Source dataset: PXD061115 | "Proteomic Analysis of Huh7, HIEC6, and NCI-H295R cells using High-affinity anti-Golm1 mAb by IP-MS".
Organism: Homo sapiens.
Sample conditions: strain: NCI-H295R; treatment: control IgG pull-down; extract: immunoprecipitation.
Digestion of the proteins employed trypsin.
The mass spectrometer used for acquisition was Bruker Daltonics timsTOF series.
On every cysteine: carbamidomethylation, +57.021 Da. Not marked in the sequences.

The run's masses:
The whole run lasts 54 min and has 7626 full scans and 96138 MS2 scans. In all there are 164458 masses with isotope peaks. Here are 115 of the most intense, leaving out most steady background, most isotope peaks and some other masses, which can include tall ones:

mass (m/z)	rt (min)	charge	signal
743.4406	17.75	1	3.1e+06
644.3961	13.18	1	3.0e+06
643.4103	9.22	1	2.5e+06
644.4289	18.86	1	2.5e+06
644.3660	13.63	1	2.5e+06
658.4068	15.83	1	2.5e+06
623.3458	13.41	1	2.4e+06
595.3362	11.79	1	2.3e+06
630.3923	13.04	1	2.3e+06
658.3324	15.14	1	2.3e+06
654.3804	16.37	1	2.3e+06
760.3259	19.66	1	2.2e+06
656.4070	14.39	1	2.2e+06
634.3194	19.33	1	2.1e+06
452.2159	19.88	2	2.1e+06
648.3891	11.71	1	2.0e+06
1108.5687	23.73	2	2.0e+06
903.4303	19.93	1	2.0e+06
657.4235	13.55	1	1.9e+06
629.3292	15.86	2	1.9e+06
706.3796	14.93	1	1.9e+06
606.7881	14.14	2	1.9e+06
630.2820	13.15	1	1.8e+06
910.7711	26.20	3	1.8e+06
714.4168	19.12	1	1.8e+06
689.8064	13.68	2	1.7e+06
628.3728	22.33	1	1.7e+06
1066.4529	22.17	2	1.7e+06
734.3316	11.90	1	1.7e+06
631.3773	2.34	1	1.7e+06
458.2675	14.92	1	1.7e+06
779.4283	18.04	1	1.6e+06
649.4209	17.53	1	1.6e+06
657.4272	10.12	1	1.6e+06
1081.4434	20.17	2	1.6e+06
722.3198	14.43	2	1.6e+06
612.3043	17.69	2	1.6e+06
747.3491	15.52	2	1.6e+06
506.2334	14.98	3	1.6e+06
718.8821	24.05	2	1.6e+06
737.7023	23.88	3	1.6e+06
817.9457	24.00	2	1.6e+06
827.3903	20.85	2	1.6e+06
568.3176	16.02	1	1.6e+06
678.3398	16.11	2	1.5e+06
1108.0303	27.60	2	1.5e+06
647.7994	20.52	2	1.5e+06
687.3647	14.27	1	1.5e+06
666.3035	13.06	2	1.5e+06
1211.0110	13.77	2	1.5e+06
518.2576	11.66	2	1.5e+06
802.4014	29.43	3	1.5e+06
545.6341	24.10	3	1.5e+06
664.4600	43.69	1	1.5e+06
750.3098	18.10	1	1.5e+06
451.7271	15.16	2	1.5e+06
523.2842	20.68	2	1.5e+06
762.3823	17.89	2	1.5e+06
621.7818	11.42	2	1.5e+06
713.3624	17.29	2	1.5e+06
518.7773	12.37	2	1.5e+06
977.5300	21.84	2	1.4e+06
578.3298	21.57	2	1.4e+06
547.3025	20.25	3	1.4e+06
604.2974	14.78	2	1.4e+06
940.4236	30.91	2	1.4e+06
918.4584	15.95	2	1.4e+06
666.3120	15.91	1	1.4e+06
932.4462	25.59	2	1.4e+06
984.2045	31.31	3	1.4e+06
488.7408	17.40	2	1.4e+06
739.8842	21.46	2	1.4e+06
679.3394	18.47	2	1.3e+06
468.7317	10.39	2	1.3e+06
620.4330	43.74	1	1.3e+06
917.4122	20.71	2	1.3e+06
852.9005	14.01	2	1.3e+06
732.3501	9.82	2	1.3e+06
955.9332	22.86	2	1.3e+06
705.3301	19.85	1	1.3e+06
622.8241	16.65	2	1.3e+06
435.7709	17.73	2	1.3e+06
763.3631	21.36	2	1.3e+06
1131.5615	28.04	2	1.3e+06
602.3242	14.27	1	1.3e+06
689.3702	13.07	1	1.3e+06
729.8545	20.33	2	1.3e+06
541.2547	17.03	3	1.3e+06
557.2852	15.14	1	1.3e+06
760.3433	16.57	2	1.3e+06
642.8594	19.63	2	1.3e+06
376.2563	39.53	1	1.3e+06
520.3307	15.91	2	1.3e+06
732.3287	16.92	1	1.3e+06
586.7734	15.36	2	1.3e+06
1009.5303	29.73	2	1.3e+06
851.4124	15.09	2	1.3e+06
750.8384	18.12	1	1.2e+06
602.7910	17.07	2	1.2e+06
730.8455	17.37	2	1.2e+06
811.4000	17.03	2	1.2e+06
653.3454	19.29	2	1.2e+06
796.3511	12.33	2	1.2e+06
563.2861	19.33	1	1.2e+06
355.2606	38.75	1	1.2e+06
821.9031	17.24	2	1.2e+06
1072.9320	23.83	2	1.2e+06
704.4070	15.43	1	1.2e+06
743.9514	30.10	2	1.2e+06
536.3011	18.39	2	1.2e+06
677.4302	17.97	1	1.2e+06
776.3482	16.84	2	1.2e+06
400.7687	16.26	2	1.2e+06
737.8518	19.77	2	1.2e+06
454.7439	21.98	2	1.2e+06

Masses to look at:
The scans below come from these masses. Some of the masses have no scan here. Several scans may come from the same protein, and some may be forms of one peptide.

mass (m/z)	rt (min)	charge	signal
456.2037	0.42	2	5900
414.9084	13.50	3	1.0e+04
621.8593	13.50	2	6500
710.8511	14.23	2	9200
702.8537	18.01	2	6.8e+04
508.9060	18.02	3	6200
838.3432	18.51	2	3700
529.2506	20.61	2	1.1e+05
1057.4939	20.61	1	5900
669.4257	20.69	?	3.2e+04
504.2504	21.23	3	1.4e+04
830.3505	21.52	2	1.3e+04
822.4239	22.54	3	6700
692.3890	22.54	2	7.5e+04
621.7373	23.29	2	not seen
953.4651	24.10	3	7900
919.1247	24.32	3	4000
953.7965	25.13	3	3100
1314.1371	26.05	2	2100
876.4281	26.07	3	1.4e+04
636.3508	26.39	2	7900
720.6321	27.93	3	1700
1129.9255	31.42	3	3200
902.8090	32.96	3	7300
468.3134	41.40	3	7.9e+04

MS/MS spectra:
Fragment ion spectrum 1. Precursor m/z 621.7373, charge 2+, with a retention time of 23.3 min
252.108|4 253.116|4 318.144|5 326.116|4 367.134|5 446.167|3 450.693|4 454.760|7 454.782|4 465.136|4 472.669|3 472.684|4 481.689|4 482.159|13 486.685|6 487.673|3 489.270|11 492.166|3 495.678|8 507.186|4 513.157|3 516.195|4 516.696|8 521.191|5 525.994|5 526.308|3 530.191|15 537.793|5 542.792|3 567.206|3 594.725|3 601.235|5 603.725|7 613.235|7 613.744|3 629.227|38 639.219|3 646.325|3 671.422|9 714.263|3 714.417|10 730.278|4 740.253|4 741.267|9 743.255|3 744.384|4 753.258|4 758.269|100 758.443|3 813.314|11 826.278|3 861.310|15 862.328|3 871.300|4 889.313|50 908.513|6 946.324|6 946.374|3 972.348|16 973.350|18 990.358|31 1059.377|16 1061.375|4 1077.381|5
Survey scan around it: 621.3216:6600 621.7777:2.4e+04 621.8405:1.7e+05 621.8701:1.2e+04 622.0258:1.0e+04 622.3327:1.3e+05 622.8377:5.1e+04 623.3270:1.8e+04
Possible identities:
1. HNDDFEMTSF (prob. 99%)
Fragment annotation: b2 252.108 | y2 253.116 | b3 367.134 | b4-NH3 465.136 | b4 482.159 | NDDF internal 492.166 | b8 2+ 495.678 | b9-H2O 2+ 530.191 | a5 601.235 | b5 629.227 | a6 730.278 | b6-H2O 740.253 | b6 758.269 | a7 861.310 | b7-H2O 871.300 | b7 889.313 | b8-H2O 972.348 | y8-H2O 973.350 | b8 990.358 | b9-H2O 1059.377 | b9 1077.381

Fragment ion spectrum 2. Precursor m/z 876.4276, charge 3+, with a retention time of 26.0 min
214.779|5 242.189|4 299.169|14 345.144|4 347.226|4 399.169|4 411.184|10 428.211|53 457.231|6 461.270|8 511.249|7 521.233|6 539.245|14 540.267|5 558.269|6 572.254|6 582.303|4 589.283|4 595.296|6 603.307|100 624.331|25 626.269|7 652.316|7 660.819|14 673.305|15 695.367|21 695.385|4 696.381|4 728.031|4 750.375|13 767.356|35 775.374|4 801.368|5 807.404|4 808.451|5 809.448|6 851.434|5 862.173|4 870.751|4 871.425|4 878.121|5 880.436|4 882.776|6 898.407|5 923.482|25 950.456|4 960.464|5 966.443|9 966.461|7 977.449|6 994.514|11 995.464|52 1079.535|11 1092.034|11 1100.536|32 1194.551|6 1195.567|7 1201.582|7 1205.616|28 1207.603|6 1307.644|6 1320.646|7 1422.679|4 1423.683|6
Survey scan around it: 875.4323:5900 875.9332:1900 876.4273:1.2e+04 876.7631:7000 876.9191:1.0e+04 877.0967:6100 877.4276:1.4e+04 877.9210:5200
Possible identities:
1. VQAEPPQTDIDLDPNADLAYNSLK (prob. 99%)
Fragment annotation: b3 299.169 | y3 347.226 | b4-NH3 411.184 | b4 428.211 | y4 461.270 | PNADL internal 511.249 | PPQTD internal 539.245 | y11 2+ 603.307 | y5 624.331 | y12-NH3 2+ 652.316 | y12 2+ 660.819 | y6 695.367 | b7 750.375 | y7 808.451 | b8 851.434 | prec-NH3 3+ 870.751 | y16-NH3 2+ 880.436 | y8 923.482 | b9 966.461 | y9 994.514 | b10 1079.535 | y20-NH3 2+ 1092.034 | y20 2+ 1100.536 | b11 1194.551 | y11 1205.616 | b12 1307.644 | y12 1320.646 | b13 1422.679 | b13 isotope 1423.683

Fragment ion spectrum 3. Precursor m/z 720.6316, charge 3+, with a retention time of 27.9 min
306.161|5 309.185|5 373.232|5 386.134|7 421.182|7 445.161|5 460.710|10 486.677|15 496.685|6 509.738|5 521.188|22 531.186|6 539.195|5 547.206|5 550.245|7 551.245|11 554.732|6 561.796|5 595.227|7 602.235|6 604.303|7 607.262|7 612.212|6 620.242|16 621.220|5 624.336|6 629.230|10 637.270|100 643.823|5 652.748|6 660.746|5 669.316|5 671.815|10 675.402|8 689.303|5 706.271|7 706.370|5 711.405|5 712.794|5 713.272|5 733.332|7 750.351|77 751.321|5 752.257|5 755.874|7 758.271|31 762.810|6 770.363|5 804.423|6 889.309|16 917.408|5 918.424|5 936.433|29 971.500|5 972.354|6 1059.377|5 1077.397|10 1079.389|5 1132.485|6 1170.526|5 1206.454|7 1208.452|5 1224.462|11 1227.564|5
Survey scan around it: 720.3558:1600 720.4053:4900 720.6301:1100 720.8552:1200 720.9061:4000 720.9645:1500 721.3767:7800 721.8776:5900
Compared with scan 1, this peptide measures about 917.41 Da heavier. Recurring here: scan 1's b5, b6, b7 and b9. Shifted by that mass: scan 1's y2 to 1170.526 (y9 here).
Possible identities:
1. HNDDFEMTSFWLSNTCR (prob. 99%)
Fragment annotation: b7 2+ 445.161 | b8-H2O 2+ 486.677 | b9 2+ 539.195 | y4 550.245 | b5-NH3 612.212 | y5-NH3 620.242 | b5 629.230 | y5 637.270 | y6-NH3 733.332 | y6 750.351 | b6 758.271 | b7 889.309 | y7-H2O 918.424 | y7 936.433 | b8-H2O 972.354 | b9-H2O 1059.377 | b9 1077.397 | y9 1170.526 | b10-H2O 1206.454 | b10 1224.462

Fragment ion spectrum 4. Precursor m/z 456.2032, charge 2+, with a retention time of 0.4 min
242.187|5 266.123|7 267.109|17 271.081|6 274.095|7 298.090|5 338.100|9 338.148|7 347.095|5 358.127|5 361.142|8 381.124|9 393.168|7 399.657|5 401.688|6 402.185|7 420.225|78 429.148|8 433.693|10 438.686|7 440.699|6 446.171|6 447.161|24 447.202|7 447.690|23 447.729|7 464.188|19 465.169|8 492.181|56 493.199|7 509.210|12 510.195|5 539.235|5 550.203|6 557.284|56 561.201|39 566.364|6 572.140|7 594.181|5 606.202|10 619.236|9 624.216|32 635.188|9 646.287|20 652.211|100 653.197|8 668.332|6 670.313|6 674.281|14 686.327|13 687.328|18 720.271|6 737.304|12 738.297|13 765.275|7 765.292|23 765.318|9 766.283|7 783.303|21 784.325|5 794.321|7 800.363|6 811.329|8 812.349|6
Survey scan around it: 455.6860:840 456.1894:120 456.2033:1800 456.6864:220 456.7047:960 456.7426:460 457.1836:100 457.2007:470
Possible identities:
1. (pyro)-QNEHCLK (prob. 99%)
Fragment annotation: y2-H2O 242.187 | EH internal 267.109 | b3-NH3 338.100 | y3 420.225 | prec-H2O 2+ 447.202 | prec-NH3 2+ 447.690 | a4 464.188 | b4 492.181 | y4 557.284 | a5 624.216 | b5-NH3 635.188 | b5 652.211 | y5 686.327 | a6 737.304 | b6 765.292 | y6 800.363

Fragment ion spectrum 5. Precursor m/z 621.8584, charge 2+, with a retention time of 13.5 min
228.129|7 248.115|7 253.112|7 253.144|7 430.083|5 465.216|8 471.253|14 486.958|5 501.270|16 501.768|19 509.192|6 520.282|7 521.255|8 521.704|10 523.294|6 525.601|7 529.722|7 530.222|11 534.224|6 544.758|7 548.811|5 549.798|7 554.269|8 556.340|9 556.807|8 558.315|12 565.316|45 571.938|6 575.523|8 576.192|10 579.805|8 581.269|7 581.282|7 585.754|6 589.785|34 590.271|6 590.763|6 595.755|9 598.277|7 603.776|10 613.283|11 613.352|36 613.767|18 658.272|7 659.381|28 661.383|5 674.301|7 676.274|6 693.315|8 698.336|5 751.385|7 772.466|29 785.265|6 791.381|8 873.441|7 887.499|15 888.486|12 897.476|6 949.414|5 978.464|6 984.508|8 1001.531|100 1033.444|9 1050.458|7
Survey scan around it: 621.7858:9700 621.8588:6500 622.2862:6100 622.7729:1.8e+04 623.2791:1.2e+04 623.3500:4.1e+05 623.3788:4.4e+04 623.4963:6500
Possible identities:
1. LKNDLNELRK (prob. 99%)
Fragment annotation: b4 471.253 | y8 2+ 501.270 | y8 2+ isotope 501.768 | b9 2+ 548.811 | y9-NH3 2+ 556.807 | y9 2+ 565.316 | prec-NH3 2+ 613.352 | y5 659.381 | y6 772.466 | y7 887.499 | y8-NH3 984.508 | y8 1001.531

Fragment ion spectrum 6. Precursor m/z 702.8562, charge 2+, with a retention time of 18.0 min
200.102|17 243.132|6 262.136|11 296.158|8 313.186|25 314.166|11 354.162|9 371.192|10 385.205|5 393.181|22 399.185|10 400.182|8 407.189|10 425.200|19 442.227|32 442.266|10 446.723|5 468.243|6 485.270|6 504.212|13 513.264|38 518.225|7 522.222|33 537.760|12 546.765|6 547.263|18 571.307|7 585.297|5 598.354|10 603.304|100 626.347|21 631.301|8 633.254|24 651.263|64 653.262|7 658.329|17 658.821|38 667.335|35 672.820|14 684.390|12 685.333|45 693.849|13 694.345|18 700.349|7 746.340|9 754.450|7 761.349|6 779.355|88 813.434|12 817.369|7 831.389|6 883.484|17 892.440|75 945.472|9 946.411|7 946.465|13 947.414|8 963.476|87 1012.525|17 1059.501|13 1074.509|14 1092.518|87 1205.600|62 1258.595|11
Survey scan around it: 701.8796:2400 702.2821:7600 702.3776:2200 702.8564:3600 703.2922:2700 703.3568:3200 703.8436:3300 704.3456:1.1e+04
Possible identities:
1. AQLEALKEEMDK (prob. 99%)
Fragment annotation: b2 200.102 | LE internal 243.132 | y2 262.136 | b3-NH3 296.158 | b3 313.186 | QLE internal 371.192 | y3 393.181 | b4-NH3 425.200 | b4 442.227 | EALK internal 442.266 | y7 2+ 446.723 | a5 485.270 | y4-H2O 504.212 | b5 513.264 | KEEM internal 518.225 | y4 522.222 | y9-H2O 2+ 537.760 | y9 2+ 546.765 | a6 598.354 | y10 2+ 603.304 | b6 626.347 | y5-H2O 633.254 | y5 651.263 | y11-H2O 2+ 658.329 | y11-NH3 2+ 658.821 | y11 2+ 667.335 | prec-H2O 2+ 693.849 | prec-NH3 2+ 694.345 | b7 754.450 | y6-H2O 761.349 | y6 779.355 | b8 883.484 | y7 892.440 | y8-H2O 945.472 | y8 963.476 | b9 1012.525 | y9-H2O 1074.509 | y9 1092.518 | y10 1205.600 | b11 1258.595

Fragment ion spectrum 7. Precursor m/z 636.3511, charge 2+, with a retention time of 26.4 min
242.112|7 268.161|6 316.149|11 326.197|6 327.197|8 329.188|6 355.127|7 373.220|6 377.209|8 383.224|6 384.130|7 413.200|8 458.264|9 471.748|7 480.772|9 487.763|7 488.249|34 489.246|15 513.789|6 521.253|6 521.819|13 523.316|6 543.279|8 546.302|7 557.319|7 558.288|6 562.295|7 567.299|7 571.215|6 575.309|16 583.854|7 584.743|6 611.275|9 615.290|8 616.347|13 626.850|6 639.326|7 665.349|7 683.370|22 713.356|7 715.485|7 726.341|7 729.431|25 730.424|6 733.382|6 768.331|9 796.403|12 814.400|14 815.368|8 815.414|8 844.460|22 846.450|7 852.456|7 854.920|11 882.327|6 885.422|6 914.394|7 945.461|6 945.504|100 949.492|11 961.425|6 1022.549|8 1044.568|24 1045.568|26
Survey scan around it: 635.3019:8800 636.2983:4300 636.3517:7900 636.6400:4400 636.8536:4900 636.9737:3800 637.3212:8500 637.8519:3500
Possible identities:
1. NLVTDLKPQML (prob. 99%)
Fragment annotation: VTD internal 316.149 | b3 327.197 | y4 488.249 | y9-H2O 2+ 513.789 | b5 543.279 | b10-NH3 2+ 562.295 | y5 616.347 | b6-NH3 639.326 | y6 729.431 | y7 844.460 | y8 945.504 | y9 1044.568 | y9 isotope 1045.568

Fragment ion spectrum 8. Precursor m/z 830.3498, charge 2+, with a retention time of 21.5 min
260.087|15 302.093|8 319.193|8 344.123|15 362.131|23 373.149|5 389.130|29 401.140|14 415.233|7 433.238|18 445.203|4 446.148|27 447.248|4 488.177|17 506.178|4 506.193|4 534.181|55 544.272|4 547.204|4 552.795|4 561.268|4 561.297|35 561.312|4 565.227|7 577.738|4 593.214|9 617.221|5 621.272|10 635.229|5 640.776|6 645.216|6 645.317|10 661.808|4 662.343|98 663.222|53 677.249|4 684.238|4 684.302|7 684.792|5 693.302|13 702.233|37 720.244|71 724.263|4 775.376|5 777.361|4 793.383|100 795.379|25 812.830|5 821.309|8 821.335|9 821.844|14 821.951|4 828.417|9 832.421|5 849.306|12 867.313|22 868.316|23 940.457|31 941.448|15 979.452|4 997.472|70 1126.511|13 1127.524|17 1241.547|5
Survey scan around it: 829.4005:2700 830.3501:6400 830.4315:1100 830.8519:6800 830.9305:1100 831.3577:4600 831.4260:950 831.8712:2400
Possible identities:
1. (pyro)-QYSGDEGFMTQNTAK (prob. 99%)
Fragment annotation: SGD internal 260.087 | y3 319.193 | b3-H2O 344.123 | b3 362.131 | SGDE internal 389.130 | b4-H2O 401.140 | y4-H2O 415.233 | y4 433.238 | TQNT internal 445.203 | b5 534.181 | y5-NH3 544.272 | y5 561.297 | y11 2+ 621.272 | a6 635.229 | y12-H2O 2+ 640.776 | b6-H2O 645.216 | y6-NH3 645.317 | y6 662.343 | b6 663.222 | y13-H2O 2+ 684.302 | y13-NH3 2+ 684.792 | y13 2+ 693.302 | b7-H2O 702.233 | b7 720.244 | y7-H2O 775.376 | y7 793.383 | prec-H2O 2+ 821.335 | prec-NH3 2+ 821.844 | b8-H2O 849.306 | b8 867.313 | b8 isotope 868.316 | y8 940.457 | y9-H2O 979.452 | y9 997.472 | y10 1126.511 | y11 1241.547

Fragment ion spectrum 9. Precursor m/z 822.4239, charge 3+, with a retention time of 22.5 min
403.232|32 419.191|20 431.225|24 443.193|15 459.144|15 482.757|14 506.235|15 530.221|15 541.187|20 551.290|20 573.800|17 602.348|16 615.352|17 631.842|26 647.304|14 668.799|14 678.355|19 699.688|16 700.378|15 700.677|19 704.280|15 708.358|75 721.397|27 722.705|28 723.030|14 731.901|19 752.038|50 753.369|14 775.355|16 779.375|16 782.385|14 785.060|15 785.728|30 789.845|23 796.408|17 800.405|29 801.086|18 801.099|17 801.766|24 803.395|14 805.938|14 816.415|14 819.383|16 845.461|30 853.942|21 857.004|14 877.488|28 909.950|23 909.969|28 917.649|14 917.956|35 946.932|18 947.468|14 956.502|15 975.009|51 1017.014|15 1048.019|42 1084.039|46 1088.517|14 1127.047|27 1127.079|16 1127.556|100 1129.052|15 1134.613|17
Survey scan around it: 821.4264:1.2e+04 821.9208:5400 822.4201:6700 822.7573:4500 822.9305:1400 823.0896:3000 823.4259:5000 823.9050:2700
Possible identities:
1. IVSAM(ox)LENESIQGLSGVKPTGYR (prob. 85%)
Fragment annotation: y9 2+ 482.757 | y12 2+ 631.842 | y6 721.397 | y14 2+ 731.901 | y15 2+ 796.408 | prec-CH4SO 3+ 801.086 | prec-H2O 3+ 816.415 | y8 877.488 | y17 2+ 917.956 | y9-NH3 947.468 | y19 2+ 1048.019 | y21 2+ 1127.047 | y11 1134.613

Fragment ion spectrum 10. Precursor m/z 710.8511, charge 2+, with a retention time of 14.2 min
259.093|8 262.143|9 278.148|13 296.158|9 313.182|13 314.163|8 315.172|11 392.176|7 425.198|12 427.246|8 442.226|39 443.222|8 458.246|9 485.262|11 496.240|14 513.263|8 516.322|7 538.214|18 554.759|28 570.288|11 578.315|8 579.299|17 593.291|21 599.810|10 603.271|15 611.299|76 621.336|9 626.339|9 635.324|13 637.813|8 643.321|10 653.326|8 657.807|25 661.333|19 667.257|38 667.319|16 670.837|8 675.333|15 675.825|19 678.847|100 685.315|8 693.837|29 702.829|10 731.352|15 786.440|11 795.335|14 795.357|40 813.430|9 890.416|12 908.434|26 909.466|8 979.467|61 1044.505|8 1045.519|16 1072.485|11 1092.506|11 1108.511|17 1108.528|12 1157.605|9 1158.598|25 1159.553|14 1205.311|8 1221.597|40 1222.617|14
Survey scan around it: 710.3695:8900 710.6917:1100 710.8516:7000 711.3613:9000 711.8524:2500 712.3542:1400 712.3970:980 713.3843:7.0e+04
Relative to scan 6, this peptide measures about 15.99 Da heavier. Shared peaks include scan 6's b3, b4, b5, b6 and y2. Shifted by that mass: that scan's y4 to 538.214, y5 to 667.257, y6 to 795.357, y7 to 908.434, y8 to 979.467.
Possible identities:
1. AQLEALKEEM(ox)DK (prob. 99%)
Fragment annotation: y2 262.143 | b3-NH3 296.158 | b3 313.182 | b4-NH3 425.198 | b4 442.226 | b5-NH3 496.240 | b5 513.263 | y4 538.214 | y9 2+ 554.759 | y10-CH4SO 2+ 579.299 | y10 2+ 611.299 | b6 626.339 | y5 667.257 | y11 2+ 675.333 | prec-CH4SO 2+ 678.847 | y6-CH4SO 731.352 | y6 795.357 | y7-H2O 890.416 | y7 908.434 | y8 979.467 | y9 1108.511 | b10 1159.553 | y10 1221.597

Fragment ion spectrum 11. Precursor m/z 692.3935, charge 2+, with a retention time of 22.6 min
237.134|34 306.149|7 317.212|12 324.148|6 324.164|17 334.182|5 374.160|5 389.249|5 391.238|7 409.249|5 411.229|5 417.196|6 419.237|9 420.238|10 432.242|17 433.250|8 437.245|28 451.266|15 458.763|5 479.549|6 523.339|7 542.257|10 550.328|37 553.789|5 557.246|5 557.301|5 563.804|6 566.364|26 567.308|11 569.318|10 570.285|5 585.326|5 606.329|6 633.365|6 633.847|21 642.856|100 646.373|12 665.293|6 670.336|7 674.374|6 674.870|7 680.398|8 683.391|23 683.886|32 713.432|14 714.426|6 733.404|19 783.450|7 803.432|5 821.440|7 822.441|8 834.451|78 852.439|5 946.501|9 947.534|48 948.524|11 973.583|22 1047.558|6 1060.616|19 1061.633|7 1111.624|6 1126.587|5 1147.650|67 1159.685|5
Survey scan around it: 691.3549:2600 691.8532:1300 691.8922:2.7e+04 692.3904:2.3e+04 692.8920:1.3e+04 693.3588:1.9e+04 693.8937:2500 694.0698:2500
Possible identities:
1. VHSLLTSTIN(deam)GIK (prob. 98%)
Fragment annotation: b2 237.134 | y3 317.212 | b3 324.164 | b8-H2O 2+ 411.229 | STIN(deam) internal 417.196 | b4-H2O 419.237 | y4 432.242 | b4 437.245 | HSLL internal 451.266 | b5 550.328 | b11-H2O 2+ 553.789 | b6-H2O 633.365 | y12-H2O 2+ 633.847 | y12 2+ 642.856 | y6 646.373 | prec-H2O 2+ 683.391 | prec-H2O 2+ isotope 683.886 | y7 733.404 | b8-H2O 821.440 | y8 834.451 | y9 947.534 | y10 1060.616 | y11 1147.650

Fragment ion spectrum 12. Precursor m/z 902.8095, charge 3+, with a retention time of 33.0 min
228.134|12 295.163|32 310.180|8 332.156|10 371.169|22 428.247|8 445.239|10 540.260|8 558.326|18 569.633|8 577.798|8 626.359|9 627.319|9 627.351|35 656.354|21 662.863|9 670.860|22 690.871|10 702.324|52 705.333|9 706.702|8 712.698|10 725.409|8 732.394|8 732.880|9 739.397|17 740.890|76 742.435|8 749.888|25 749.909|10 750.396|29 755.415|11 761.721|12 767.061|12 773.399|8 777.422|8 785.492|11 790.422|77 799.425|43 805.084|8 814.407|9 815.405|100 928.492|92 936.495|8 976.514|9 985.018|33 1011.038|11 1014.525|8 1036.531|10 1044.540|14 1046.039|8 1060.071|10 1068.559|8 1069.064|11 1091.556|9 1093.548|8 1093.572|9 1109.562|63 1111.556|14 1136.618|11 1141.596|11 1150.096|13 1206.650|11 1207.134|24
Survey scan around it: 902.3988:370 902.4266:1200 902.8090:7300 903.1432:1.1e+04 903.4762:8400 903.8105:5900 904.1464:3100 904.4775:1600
Possible identities:
1. NLVTDLKPQMLSGTVPCLPAYILY (prob. 90%)
Fragment annotation: b2 228.134 | y2 295.163 | b3-NH3 310.180 | PAY internal 332.156 | PCL internal 371.169 | b4 428.247 | LPAY internal 445.239 | PAYIL internal 558.326 | b11 2+ 627.351 | b6 656.354 | b12 2+ 670.860 | b13-NH3 2+ 690.871 | PCLPAY internal 702.324 | y6 739.397 | b14-H2O 2+ 740.890 | b14 2+ 749.909 | b15-H2O 2+ 790.422 | b15 2+ 799.425 | b20 2+ 1068.559 | b20 2+ isotope 1069.064 | y9 1109.562 | b21-NH3 2+ 1141.596 | b21 2+ 1150.096 | b22 2+ 1206.650

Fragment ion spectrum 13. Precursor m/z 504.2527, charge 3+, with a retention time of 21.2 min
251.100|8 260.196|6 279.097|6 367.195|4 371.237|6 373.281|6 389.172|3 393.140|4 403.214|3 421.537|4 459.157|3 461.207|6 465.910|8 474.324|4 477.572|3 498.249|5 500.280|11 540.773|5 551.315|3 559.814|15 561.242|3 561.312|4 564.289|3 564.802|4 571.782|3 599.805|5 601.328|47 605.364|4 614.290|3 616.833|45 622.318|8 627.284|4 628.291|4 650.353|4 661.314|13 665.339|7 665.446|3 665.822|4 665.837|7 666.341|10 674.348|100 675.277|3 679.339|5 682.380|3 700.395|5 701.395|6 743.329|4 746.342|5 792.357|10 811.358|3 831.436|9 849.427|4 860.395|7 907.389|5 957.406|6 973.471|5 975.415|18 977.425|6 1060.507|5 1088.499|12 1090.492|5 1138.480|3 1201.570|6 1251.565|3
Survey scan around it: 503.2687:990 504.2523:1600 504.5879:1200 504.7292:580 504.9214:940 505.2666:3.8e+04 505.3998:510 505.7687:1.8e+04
Possible identities:
1. YDNLRDEMTIIK (prob. 99%)
Fragment annotation: a2 251.100 | y2 260.196 | b2 279.097 | y3 373.281 | b6 2+ 389.172 | b3 393.140 | y4 474.324 | prec-H2O 3+ 498.249 | y9 2+ 559.814 | y5 605.364 | y10 2+ 616.833 | y11-H2O 2+ 665.339 | y11-NH3 2+ 665.837 | y11-NH3 2+ isotope 666.341 | y11 2+ 674.348 | y7-H2O 831.436 | y7 849.427 | b9 1138.480 | b10 1251.565

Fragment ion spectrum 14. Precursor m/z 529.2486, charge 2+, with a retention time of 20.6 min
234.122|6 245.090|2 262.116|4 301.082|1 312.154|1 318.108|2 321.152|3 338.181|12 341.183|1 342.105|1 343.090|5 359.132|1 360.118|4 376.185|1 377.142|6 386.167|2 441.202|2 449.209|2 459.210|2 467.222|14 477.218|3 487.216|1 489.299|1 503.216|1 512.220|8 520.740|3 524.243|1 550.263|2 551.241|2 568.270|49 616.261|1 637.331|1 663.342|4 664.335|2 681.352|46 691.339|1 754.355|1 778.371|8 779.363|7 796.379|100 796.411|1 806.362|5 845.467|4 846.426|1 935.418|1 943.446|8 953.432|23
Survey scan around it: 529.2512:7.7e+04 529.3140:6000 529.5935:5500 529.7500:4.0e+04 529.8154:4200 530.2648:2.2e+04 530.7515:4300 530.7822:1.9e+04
Possible identities:
1. NFDLTEYR (prob. 99%)
Fragment annotation: a2 234.122 | b2-NH3 245.090 | b2 262.116 | y2-NH3 321.152 | y2 338.181 | y5 2+ 341.183 | b3-H2O 359.132 | b3-NH3 360.118 | FDL internal 376.185 | b3 377.142 | y3-H2O 449.209 | y3 467.222 | prec-NH3 2+ 520.740 | y4-H2O 550.263 | y4-NH3 551.241 | y4 568.270 | y5-H2O 663.342 | y5 681.352 | y6-H2O 778.371 | y6 796.379 | y7 943.446

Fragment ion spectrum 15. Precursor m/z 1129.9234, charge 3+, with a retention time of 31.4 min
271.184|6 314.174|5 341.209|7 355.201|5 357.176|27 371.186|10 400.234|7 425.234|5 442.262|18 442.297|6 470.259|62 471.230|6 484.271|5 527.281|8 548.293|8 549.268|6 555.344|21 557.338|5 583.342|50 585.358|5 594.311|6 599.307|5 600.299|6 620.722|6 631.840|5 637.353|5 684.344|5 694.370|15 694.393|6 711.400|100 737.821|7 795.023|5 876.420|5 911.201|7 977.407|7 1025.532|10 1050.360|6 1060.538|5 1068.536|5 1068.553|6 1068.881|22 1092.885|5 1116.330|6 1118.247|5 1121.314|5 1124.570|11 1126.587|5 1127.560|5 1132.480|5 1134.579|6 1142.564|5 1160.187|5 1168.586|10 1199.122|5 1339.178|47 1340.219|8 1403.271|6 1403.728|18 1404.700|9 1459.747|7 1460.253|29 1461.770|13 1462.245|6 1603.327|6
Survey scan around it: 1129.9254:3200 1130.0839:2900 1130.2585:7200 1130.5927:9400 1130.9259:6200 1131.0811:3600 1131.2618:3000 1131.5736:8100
Possible identities:
1. IAEGVLQPMIVSAMLENESIQGLSGVKPTGYR (prob. 60%)
Fragment annotation: b3 314.174 | LEN internal 357.176 | b4 371.186 | a5 442.262 | b5 470.259 | a6 555.344 | b6 583.342 | y12 2+ 631.840 | b7-NH3 694.370 | b7 711.400 | y29 3+ 1025.532 | y22 2+ 1168.586 | y25 2+ 1339.178 | y27 2+ 1459.747

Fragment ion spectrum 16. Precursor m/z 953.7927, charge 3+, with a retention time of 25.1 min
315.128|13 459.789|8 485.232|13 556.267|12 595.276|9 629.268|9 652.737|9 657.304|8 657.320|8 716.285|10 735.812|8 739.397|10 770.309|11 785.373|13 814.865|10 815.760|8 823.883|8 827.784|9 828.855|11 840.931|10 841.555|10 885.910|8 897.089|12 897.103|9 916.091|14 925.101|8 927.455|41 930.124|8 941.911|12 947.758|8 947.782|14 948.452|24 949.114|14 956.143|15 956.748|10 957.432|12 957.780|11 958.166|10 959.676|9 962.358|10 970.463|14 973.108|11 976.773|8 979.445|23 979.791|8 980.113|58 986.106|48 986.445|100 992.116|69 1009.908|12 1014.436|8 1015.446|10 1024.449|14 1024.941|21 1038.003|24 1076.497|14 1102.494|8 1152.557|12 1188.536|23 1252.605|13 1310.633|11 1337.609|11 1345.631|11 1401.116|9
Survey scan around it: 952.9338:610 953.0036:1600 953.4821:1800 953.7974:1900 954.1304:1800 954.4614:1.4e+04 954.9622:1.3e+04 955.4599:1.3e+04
Possible identities:
1. AVADQATQNN(deam)SSHGSPDSYSLLLNQLK (prob. 40%)
2. AVADQATQN(deam)NSSHGSPDSYSLLLNQLK (prob. 25%)
Fragment annotation for the leading candidate: b5 485.232 | b6 556.267 | b7 657.320 | y13 2+ 739.397 | b8 785.373 | y7 841.555 | y25 3+ 897.089 | prec-H2O 3+ 947.782 | a10 986.445 | b20 2+ 1009.908 | b10 1014.436 | b10 isotope 1015.446 | y19 2+ 1038.003 | y21 2+ 1152.557 | b12 1188.536

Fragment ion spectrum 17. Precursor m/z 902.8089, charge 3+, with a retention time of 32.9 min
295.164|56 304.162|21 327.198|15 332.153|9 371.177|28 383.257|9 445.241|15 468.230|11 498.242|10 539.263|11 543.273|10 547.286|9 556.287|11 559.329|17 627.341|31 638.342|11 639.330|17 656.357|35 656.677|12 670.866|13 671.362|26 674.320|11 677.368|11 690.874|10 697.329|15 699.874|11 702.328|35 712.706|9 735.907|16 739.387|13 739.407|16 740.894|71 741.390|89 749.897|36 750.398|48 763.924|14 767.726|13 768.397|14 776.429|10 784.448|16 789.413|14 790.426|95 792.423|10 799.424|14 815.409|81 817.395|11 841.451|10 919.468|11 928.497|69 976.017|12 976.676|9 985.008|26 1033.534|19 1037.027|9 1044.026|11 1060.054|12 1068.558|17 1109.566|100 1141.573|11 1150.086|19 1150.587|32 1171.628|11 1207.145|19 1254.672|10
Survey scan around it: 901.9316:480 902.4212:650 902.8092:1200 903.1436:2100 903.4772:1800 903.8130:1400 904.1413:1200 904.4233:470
The same precursor as scan 12 and at about the same time. Recurring here: that scan's b12 2+, b14 2+, b15 2+, b20 2+, b21 2+, y2, y6 and y9.
Possible identities:
1. NLVTDLKPQMLSGTVPCLPAYILY (prob. 99%)
Fragment annotation: y2 295.164 | b3 327.198 | LPAY internal 445.241 | PCLPA internal 539.263 | b5 543.273 | b11 2+ 627.341 | b6-H2O 638.342 | b6-NH3 639.330 | b6 656.357 | b12 2+ 670.866 | PCLPAY internal 702.328 | y6 739.407 | b14-H2O 2+ 740.894 | b14-NH3 2+ 741.390 | b14 2+ 749.897 | b14 2+ isotope 750.398 | b7 784.448 | b15-H2O 2+ 790.426 | b15 2+ 799.424 | b17-NH3 2+ 919.468 | b18-NH3 2+ 976.017 | b20-NH3 2+ 1060.054 | b20 2+ 1068.558 | y9 1109.566 | b21-NH3 2+ 1141.573 | b21 2+ 1150.086 | b21 2+ isotope 1150.587 | b23-NH3 2+ 1254.672

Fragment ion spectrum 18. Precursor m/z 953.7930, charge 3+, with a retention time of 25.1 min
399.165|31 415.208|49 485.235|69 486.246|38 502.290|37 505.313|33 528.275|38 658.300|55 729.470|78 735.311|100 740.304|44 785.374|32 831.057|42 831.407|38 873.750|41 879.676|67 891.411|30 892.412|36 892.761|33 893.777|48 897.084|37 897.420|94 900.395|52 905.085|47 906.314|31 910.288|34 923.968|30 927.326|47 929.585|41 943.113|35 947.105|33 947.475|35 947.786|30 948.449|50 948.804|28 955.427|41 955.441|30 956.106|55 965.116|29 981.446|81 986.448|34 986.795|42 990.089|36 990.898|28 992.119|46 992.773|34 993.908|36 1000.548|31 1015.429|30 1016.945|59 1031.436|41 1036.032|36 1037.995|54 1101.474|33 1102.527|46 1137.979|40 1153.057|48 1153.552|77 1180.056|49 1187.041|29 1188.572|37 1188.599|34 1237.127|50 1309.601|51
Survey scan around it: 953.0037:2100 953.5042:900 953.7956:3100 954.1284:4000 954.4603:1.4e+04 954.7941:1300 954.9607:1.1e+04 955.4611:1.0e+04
Possible identities:
1. AVADQATQN(deam)NSSHGSPDSYSLLLNQLK (prob. 40%)
2. AVADQATQNN(deam)SSHGSPDSYSLLLNQLK (prob. 15%)
Fragment annotation for the leading candidate: b5 485.235 | y4 502.290 | b15 2+ 735.311 | b8 785.374 | y25 3+ 897.084 | y25 3+ isotope 897.420 | b9 900.395 | prec-H2O 3+ 947.786 | y19 2+ 1037.995 | b11 1101.474 | y24 2+ 1309.601

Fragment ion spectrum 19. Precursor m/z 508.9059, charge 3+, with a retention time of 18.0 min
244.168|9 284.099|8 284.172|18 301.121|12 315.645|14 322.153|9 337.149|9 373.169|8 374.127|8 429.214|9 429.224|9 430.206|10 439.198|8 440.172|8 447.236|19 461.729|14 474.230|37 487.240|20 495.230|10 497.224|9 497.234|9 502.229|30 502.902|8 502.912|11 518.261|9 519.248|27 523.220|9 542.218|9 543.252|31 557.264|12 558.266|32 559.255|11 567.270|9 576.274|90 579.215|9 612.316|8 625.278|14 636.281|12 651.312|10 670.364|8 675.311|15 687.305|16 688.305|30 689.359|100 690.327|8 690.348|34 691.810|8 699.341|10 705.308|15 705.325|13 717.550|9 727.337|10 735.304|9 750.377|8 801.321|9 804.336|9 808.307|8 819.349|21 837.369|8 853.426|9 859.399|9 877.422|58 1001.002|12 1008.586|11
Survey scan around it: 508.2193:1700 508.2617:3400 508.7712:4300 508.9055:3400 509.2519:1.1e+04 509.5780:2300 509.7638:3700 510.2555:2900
Possible identities:
1. EKDFQGMLEYHK (prob. 99%)
Fragment annotation: y2 284.172 | b5-H2O 2+ 315.645 | b3 373.169 | y3-H2O 429.224 | y3-NH3 430.206 | y3 447.236 | b4-H2O 502.229 | prec-H2O 3+ 502.902 | LEYH internal 543.252 | y4-H2O 558.266 | y4-NH3 559.255 | y4 576.274 | y10-H2O 2+ 625.278 | b6-H2O 687.305 | b6-NH3 688.305 | y5 689.359 | b6 705.325 | b7-NH3 819.349 | y7-H2O 859.399 | y7 877.422

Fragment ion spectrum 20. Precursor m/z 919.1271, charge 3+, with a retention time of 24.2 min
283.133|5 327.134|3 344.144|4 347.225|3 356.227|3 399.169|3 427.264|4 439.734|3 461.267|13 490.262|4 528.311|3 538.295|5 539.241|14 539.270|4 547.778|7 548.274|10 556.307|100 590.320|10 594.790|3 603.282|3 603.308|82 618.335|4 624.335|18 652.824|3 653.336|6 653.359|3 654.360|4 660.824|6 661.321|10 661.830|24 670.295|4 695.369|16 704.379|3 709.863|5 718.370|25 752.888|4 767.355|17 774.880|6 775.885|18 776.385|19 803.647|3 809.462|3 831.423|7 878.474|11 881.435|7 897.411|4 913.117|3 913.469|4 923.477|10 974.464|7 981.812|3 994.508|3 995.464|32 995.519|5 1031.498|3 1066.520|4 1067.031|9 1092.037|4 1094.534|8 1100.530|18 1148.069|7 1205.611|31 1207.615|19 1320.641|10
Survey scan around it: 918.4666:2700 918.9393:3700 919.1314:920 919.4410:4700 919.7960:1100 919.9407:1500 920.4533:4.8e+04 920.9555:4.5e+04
Compared with scan 2, the neutral mass is about 128.10 Da heavier. The peaks in common include that scan's y6, y8, y9, y11, y11 2+, y12, y12 2+ and y20 2+. Moved by the same mass: that scan's b3 to 427.264 (b4 here), b4 to 556.307 (b5 here), b7 to 878.474 (b8 here), b10 to 1207.615 (b11 here).
Possible identities:
1. KVQAEPPQTDIDLDPNADLAYNSLK (prob. 99%)
Fragment annotation: DID internal 344.144 | y3 347.225 | b3 356.227 | b4 427.264 | b8 2+ 439.734 | y4 461.267 | b9 2+ 490.262 | a5 528.311 | b5-H2O 538.295 | PPQTD internal 539.241 | b10-NH3 2+ 539.270 | b10 2+ 547.778 | b5 556.307 | y11-NH3 2+ 594.790 | y11 2+ 603.308 | y5 624.335 | b12-H2O 2+ 652.824 | b6 653.359 | y12 2+ 660.824 | y12 2+ isotope 661.321 | b12 2+ 661.830 | y6 695.369 | b13-NH3 2+ 709.863 | b13 2+ 718.370 | y14 2+ 774.880 | b14 2+ 775.885 | b14 2+ isotope 776.385 | y15 2+ 831.423 | b8 878.474 | b16 2+ 881.435 | prec-H2O 3+ 913.117 | prec-NH3 3+ 913.469 | y8 923.477 | b18 2+ 974.464 | y9 994.508 | b20 2+ 1066.520 | y20-NH3 2+ 1092.037 | b10 1094.534 | y20 2+ 1100.530 | b21 2+ 1148.069 | y11 1205.611 | b11 1207.615 | y12 1320.641

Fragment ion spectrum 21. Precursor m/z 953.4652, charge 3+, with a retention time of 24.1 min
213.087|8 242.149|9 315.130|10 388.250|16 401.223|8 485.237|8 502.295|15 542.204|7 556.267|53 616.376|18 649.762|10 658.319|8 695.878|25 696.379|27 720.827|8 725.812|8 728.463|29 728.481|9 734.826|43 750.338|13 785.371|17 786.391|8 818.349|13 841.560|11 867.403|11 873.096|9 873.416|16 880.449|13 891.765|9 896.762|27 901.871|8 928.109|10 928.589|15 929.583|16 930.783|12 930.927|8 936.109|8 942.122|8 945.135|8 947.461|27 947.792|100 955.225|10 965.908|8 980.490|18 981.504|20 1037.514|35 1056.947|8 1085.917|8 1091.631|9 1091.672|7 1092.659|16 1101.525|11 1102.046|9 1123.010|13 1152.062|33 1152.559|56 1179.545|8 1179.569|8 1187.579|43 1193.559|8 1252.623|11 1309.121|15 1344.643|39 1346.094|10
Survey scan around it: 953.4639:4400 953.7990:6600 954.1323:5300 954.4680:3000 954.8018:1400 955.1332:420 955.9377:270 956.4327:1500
Possible identities:
1. AVADQATQNNSSHGSPDSYSLLLNQLK (prob. 99%)
Fragment annotation: PD internal 213.087 | b3 242.149 | ADQ internal 315.130 | y3 388.250 | b5 485.237 | y4 502.295 | b6 556.267 | y12 2+ 695.878 | y12 2+ isotope 696.379 | b15-H2O 2+ 725.812 | y6 728.463 | b15 2+ 734.826 | b8 785.371 | y7 841.560 | y25 3+ 896.762 | y8 928.589 | prec-H2O 3+ 947.461 | prec-NH3 3+ 947.792 | b19 2+ 965.908 | y18 2+ 980.490 | y19 2+ 1037.514 | b21-H2O 2+ 1056.947 | y9 1091.631 | y20 2+ 1101.525 | y21 2+ 1152.062 | y21 2+ isotope 1152.559 | y22 2+ 1187.579 | y24 2+ 1309.121 | y25 2+ 1344.643

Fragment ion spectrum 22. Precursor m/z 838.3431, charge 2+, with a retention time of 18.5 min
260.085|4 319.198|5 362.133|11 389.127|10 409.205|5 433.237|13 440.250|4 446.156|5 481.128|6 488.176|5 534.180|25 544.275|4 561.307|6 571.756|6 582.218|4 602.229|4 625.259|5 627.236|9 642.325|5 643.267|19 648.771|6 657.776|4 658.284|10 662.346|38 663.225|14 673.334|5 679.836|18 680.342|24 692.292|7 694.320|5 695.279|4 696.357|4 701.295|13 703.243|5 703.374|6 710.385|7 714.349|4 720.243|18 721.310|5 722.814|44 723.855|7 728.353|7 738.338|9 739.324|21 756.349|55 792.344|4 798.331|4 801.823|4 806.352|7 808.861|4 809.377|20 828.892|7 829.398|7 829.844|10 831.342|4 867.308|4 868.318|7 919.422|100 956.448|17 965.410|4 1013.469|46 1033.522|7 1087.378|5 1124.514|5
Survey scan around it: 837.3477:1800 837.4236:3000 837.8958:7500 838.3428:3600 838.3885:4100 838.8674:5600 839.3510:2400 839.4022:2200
Compared with scan 8, this peptide measures about 15.99 Da heavier. The peaks in common include that scan's b5, b6, b7, b8, y3, y4, y5 and y6. Moved by the same mass, divided by the ion's charge: scan 8's y7 to 809.377, y8 to 956.448, y9 to 1013.469, y13 2+ to 701.295.
Possible identities:
1. (pyro)-QYSGDEGFM(ox)TQNTAK (prob. 99%)
Fragment annotation: SGD internal 260.085 | y3 319.198 | b3 362.133 | SGDE internal 389.127 | y4 433.237 | b5 534.180 | y5-NH3 544.275 | y5 561.307 | y10 2+ 571.756 | y12-H2O 2+ 648.771 | y12 2+ 657.776 | y6 662.346 | b6 663.225 | y13-H2O 2+ 692.292 | y13 2+ 701.295 | b7 720.243 | y7-NH3 792.344 | y7 809.377 | prec-NH3 2+ 829.844 | b8 867.308 | y8 956.448 | y9 1013.469 | y10-H2O 1124.514

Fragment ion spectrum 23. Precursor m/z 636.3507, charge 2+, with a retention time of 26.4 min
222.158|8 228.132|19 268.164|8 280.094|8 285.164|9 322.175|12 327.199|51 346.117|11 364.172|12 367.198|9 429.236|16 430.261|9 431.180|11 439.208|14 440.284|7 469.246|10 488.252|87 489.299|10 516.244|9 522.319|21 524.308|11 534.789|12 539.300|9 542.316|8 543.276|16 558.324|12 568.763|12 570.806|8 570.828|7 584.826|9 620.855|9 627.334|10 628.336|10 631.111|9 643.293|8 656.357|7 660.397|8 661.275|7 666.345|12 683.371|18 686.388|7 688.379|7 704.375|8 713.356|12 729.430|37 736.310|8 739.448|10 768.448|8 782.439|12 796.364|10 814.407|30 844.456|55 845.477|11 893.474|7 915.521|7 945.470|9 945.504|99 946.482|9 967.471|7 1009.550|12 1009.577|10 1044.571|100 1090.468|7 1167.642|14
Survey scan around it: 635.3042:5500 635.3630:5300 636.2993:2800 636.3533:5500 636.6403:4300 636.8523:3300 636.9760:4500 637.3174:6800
The same precursor as scan 7 and at about the same time. Shared peaks include scan 7's b3, b5, y4, y6, y7, y8 and y9.
Possible identities:
1. NLVTDLKPQML (prob. 99%)
Fragment annotation: b2 228.132 | b3 327.199 | LVTD internal 429.236 | y4 488.252 | b5 543.276 | b10 2+ 570.806 | b6 656.357 | y6 729.430 | y7 844.456 | y8 945.504 | y9 1044.571

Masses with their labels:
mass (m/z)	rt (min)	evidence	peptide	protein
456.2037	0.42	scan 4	(pyro)-QNEHCLK	MYO5B
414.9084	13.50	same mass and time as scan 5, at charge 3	LKNDLNELRK	MYO5B
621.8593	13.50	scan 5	LKNDLNELRK	MYO5B
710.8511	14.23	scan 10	AQLEALKEEM(ox)DK	MYO5B
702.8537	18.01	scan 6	AQLEALKEEMDK	MYO5B
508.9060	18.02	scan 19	EKDFQGMLEYHK	MYO5B
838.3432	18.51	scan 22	(pyro)-QYSGDEGFM(ox)TQNTAK	MYO5B
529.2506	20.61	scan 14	NFDLTEYR	MYO5B
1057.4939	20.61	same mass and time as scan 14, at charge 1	NFDLTEYR	MYO5B
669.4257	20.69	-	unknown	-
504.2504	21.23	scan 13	YDNLRDEMTIIK	MYO5B
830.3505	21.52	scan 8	(pyro)-QYSGDEGFMTQNTAK	MYO5B
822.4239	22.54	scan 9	IVSAM(ox)LENESIQGLSGVKPTGYR	MYO5B
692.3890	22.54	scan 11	VHSLLTSTIN(deam)GIK	MYO5B
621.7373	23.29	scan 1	HNDDFEMTSF	MYO5B
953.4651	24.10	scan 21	AVADQATQNNSSHGSPDSYSLLLNQLK	MYO5B
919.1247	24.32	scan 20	KVQAEPPQTDIDLDPNADLAYNSLK	MYO5B
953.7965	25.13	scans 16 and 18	AVADQATQN(deam)NSSHGSPDSYSLLLNQLK (only a guess)	MYO5B, if the peptide is right
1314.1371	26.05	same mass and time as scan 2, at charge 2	VQAEPPQTDIDLDPNADLAYNSLK	MYO5B
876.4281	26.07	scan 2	VQAEPPQTDIDLDPNADLAYNSLK	MYO5B
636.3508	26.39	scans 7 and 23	NLVTDLKPQML	MYO5B
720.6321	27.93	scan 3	HNDDFEMTSFWLSNTCR	MYO5B
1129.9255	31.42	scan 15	IAEGVLQPMIVSAMLENESIQGLSGVKPTGYR (uncertain)	MYO5B, if the peptide is right
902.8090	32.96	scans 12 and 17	NLVTDLKPQMLSGTVPCLPAYILY	MYO5B
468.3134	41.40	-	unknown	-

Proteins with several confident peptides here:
- Scans 1, 2, 3, 4, 5, 6, 7, 8, 9, 10, 11, 12, 13, 14, 17, 19, 20, 21, 22 and 23: 16 peptides of Unconventional myosin-Vb (MYO5B, Q9ULV0). These scans cover residues 1081-1092, 1177-1201, 1212-1248, 1363-1374, 1463-1474, 1483-1506, 1521-1533, 1539-1555, 1562-1591 and 1617-1639 of its 1848 residues. Scans 15, 16 and 18 may belong here too.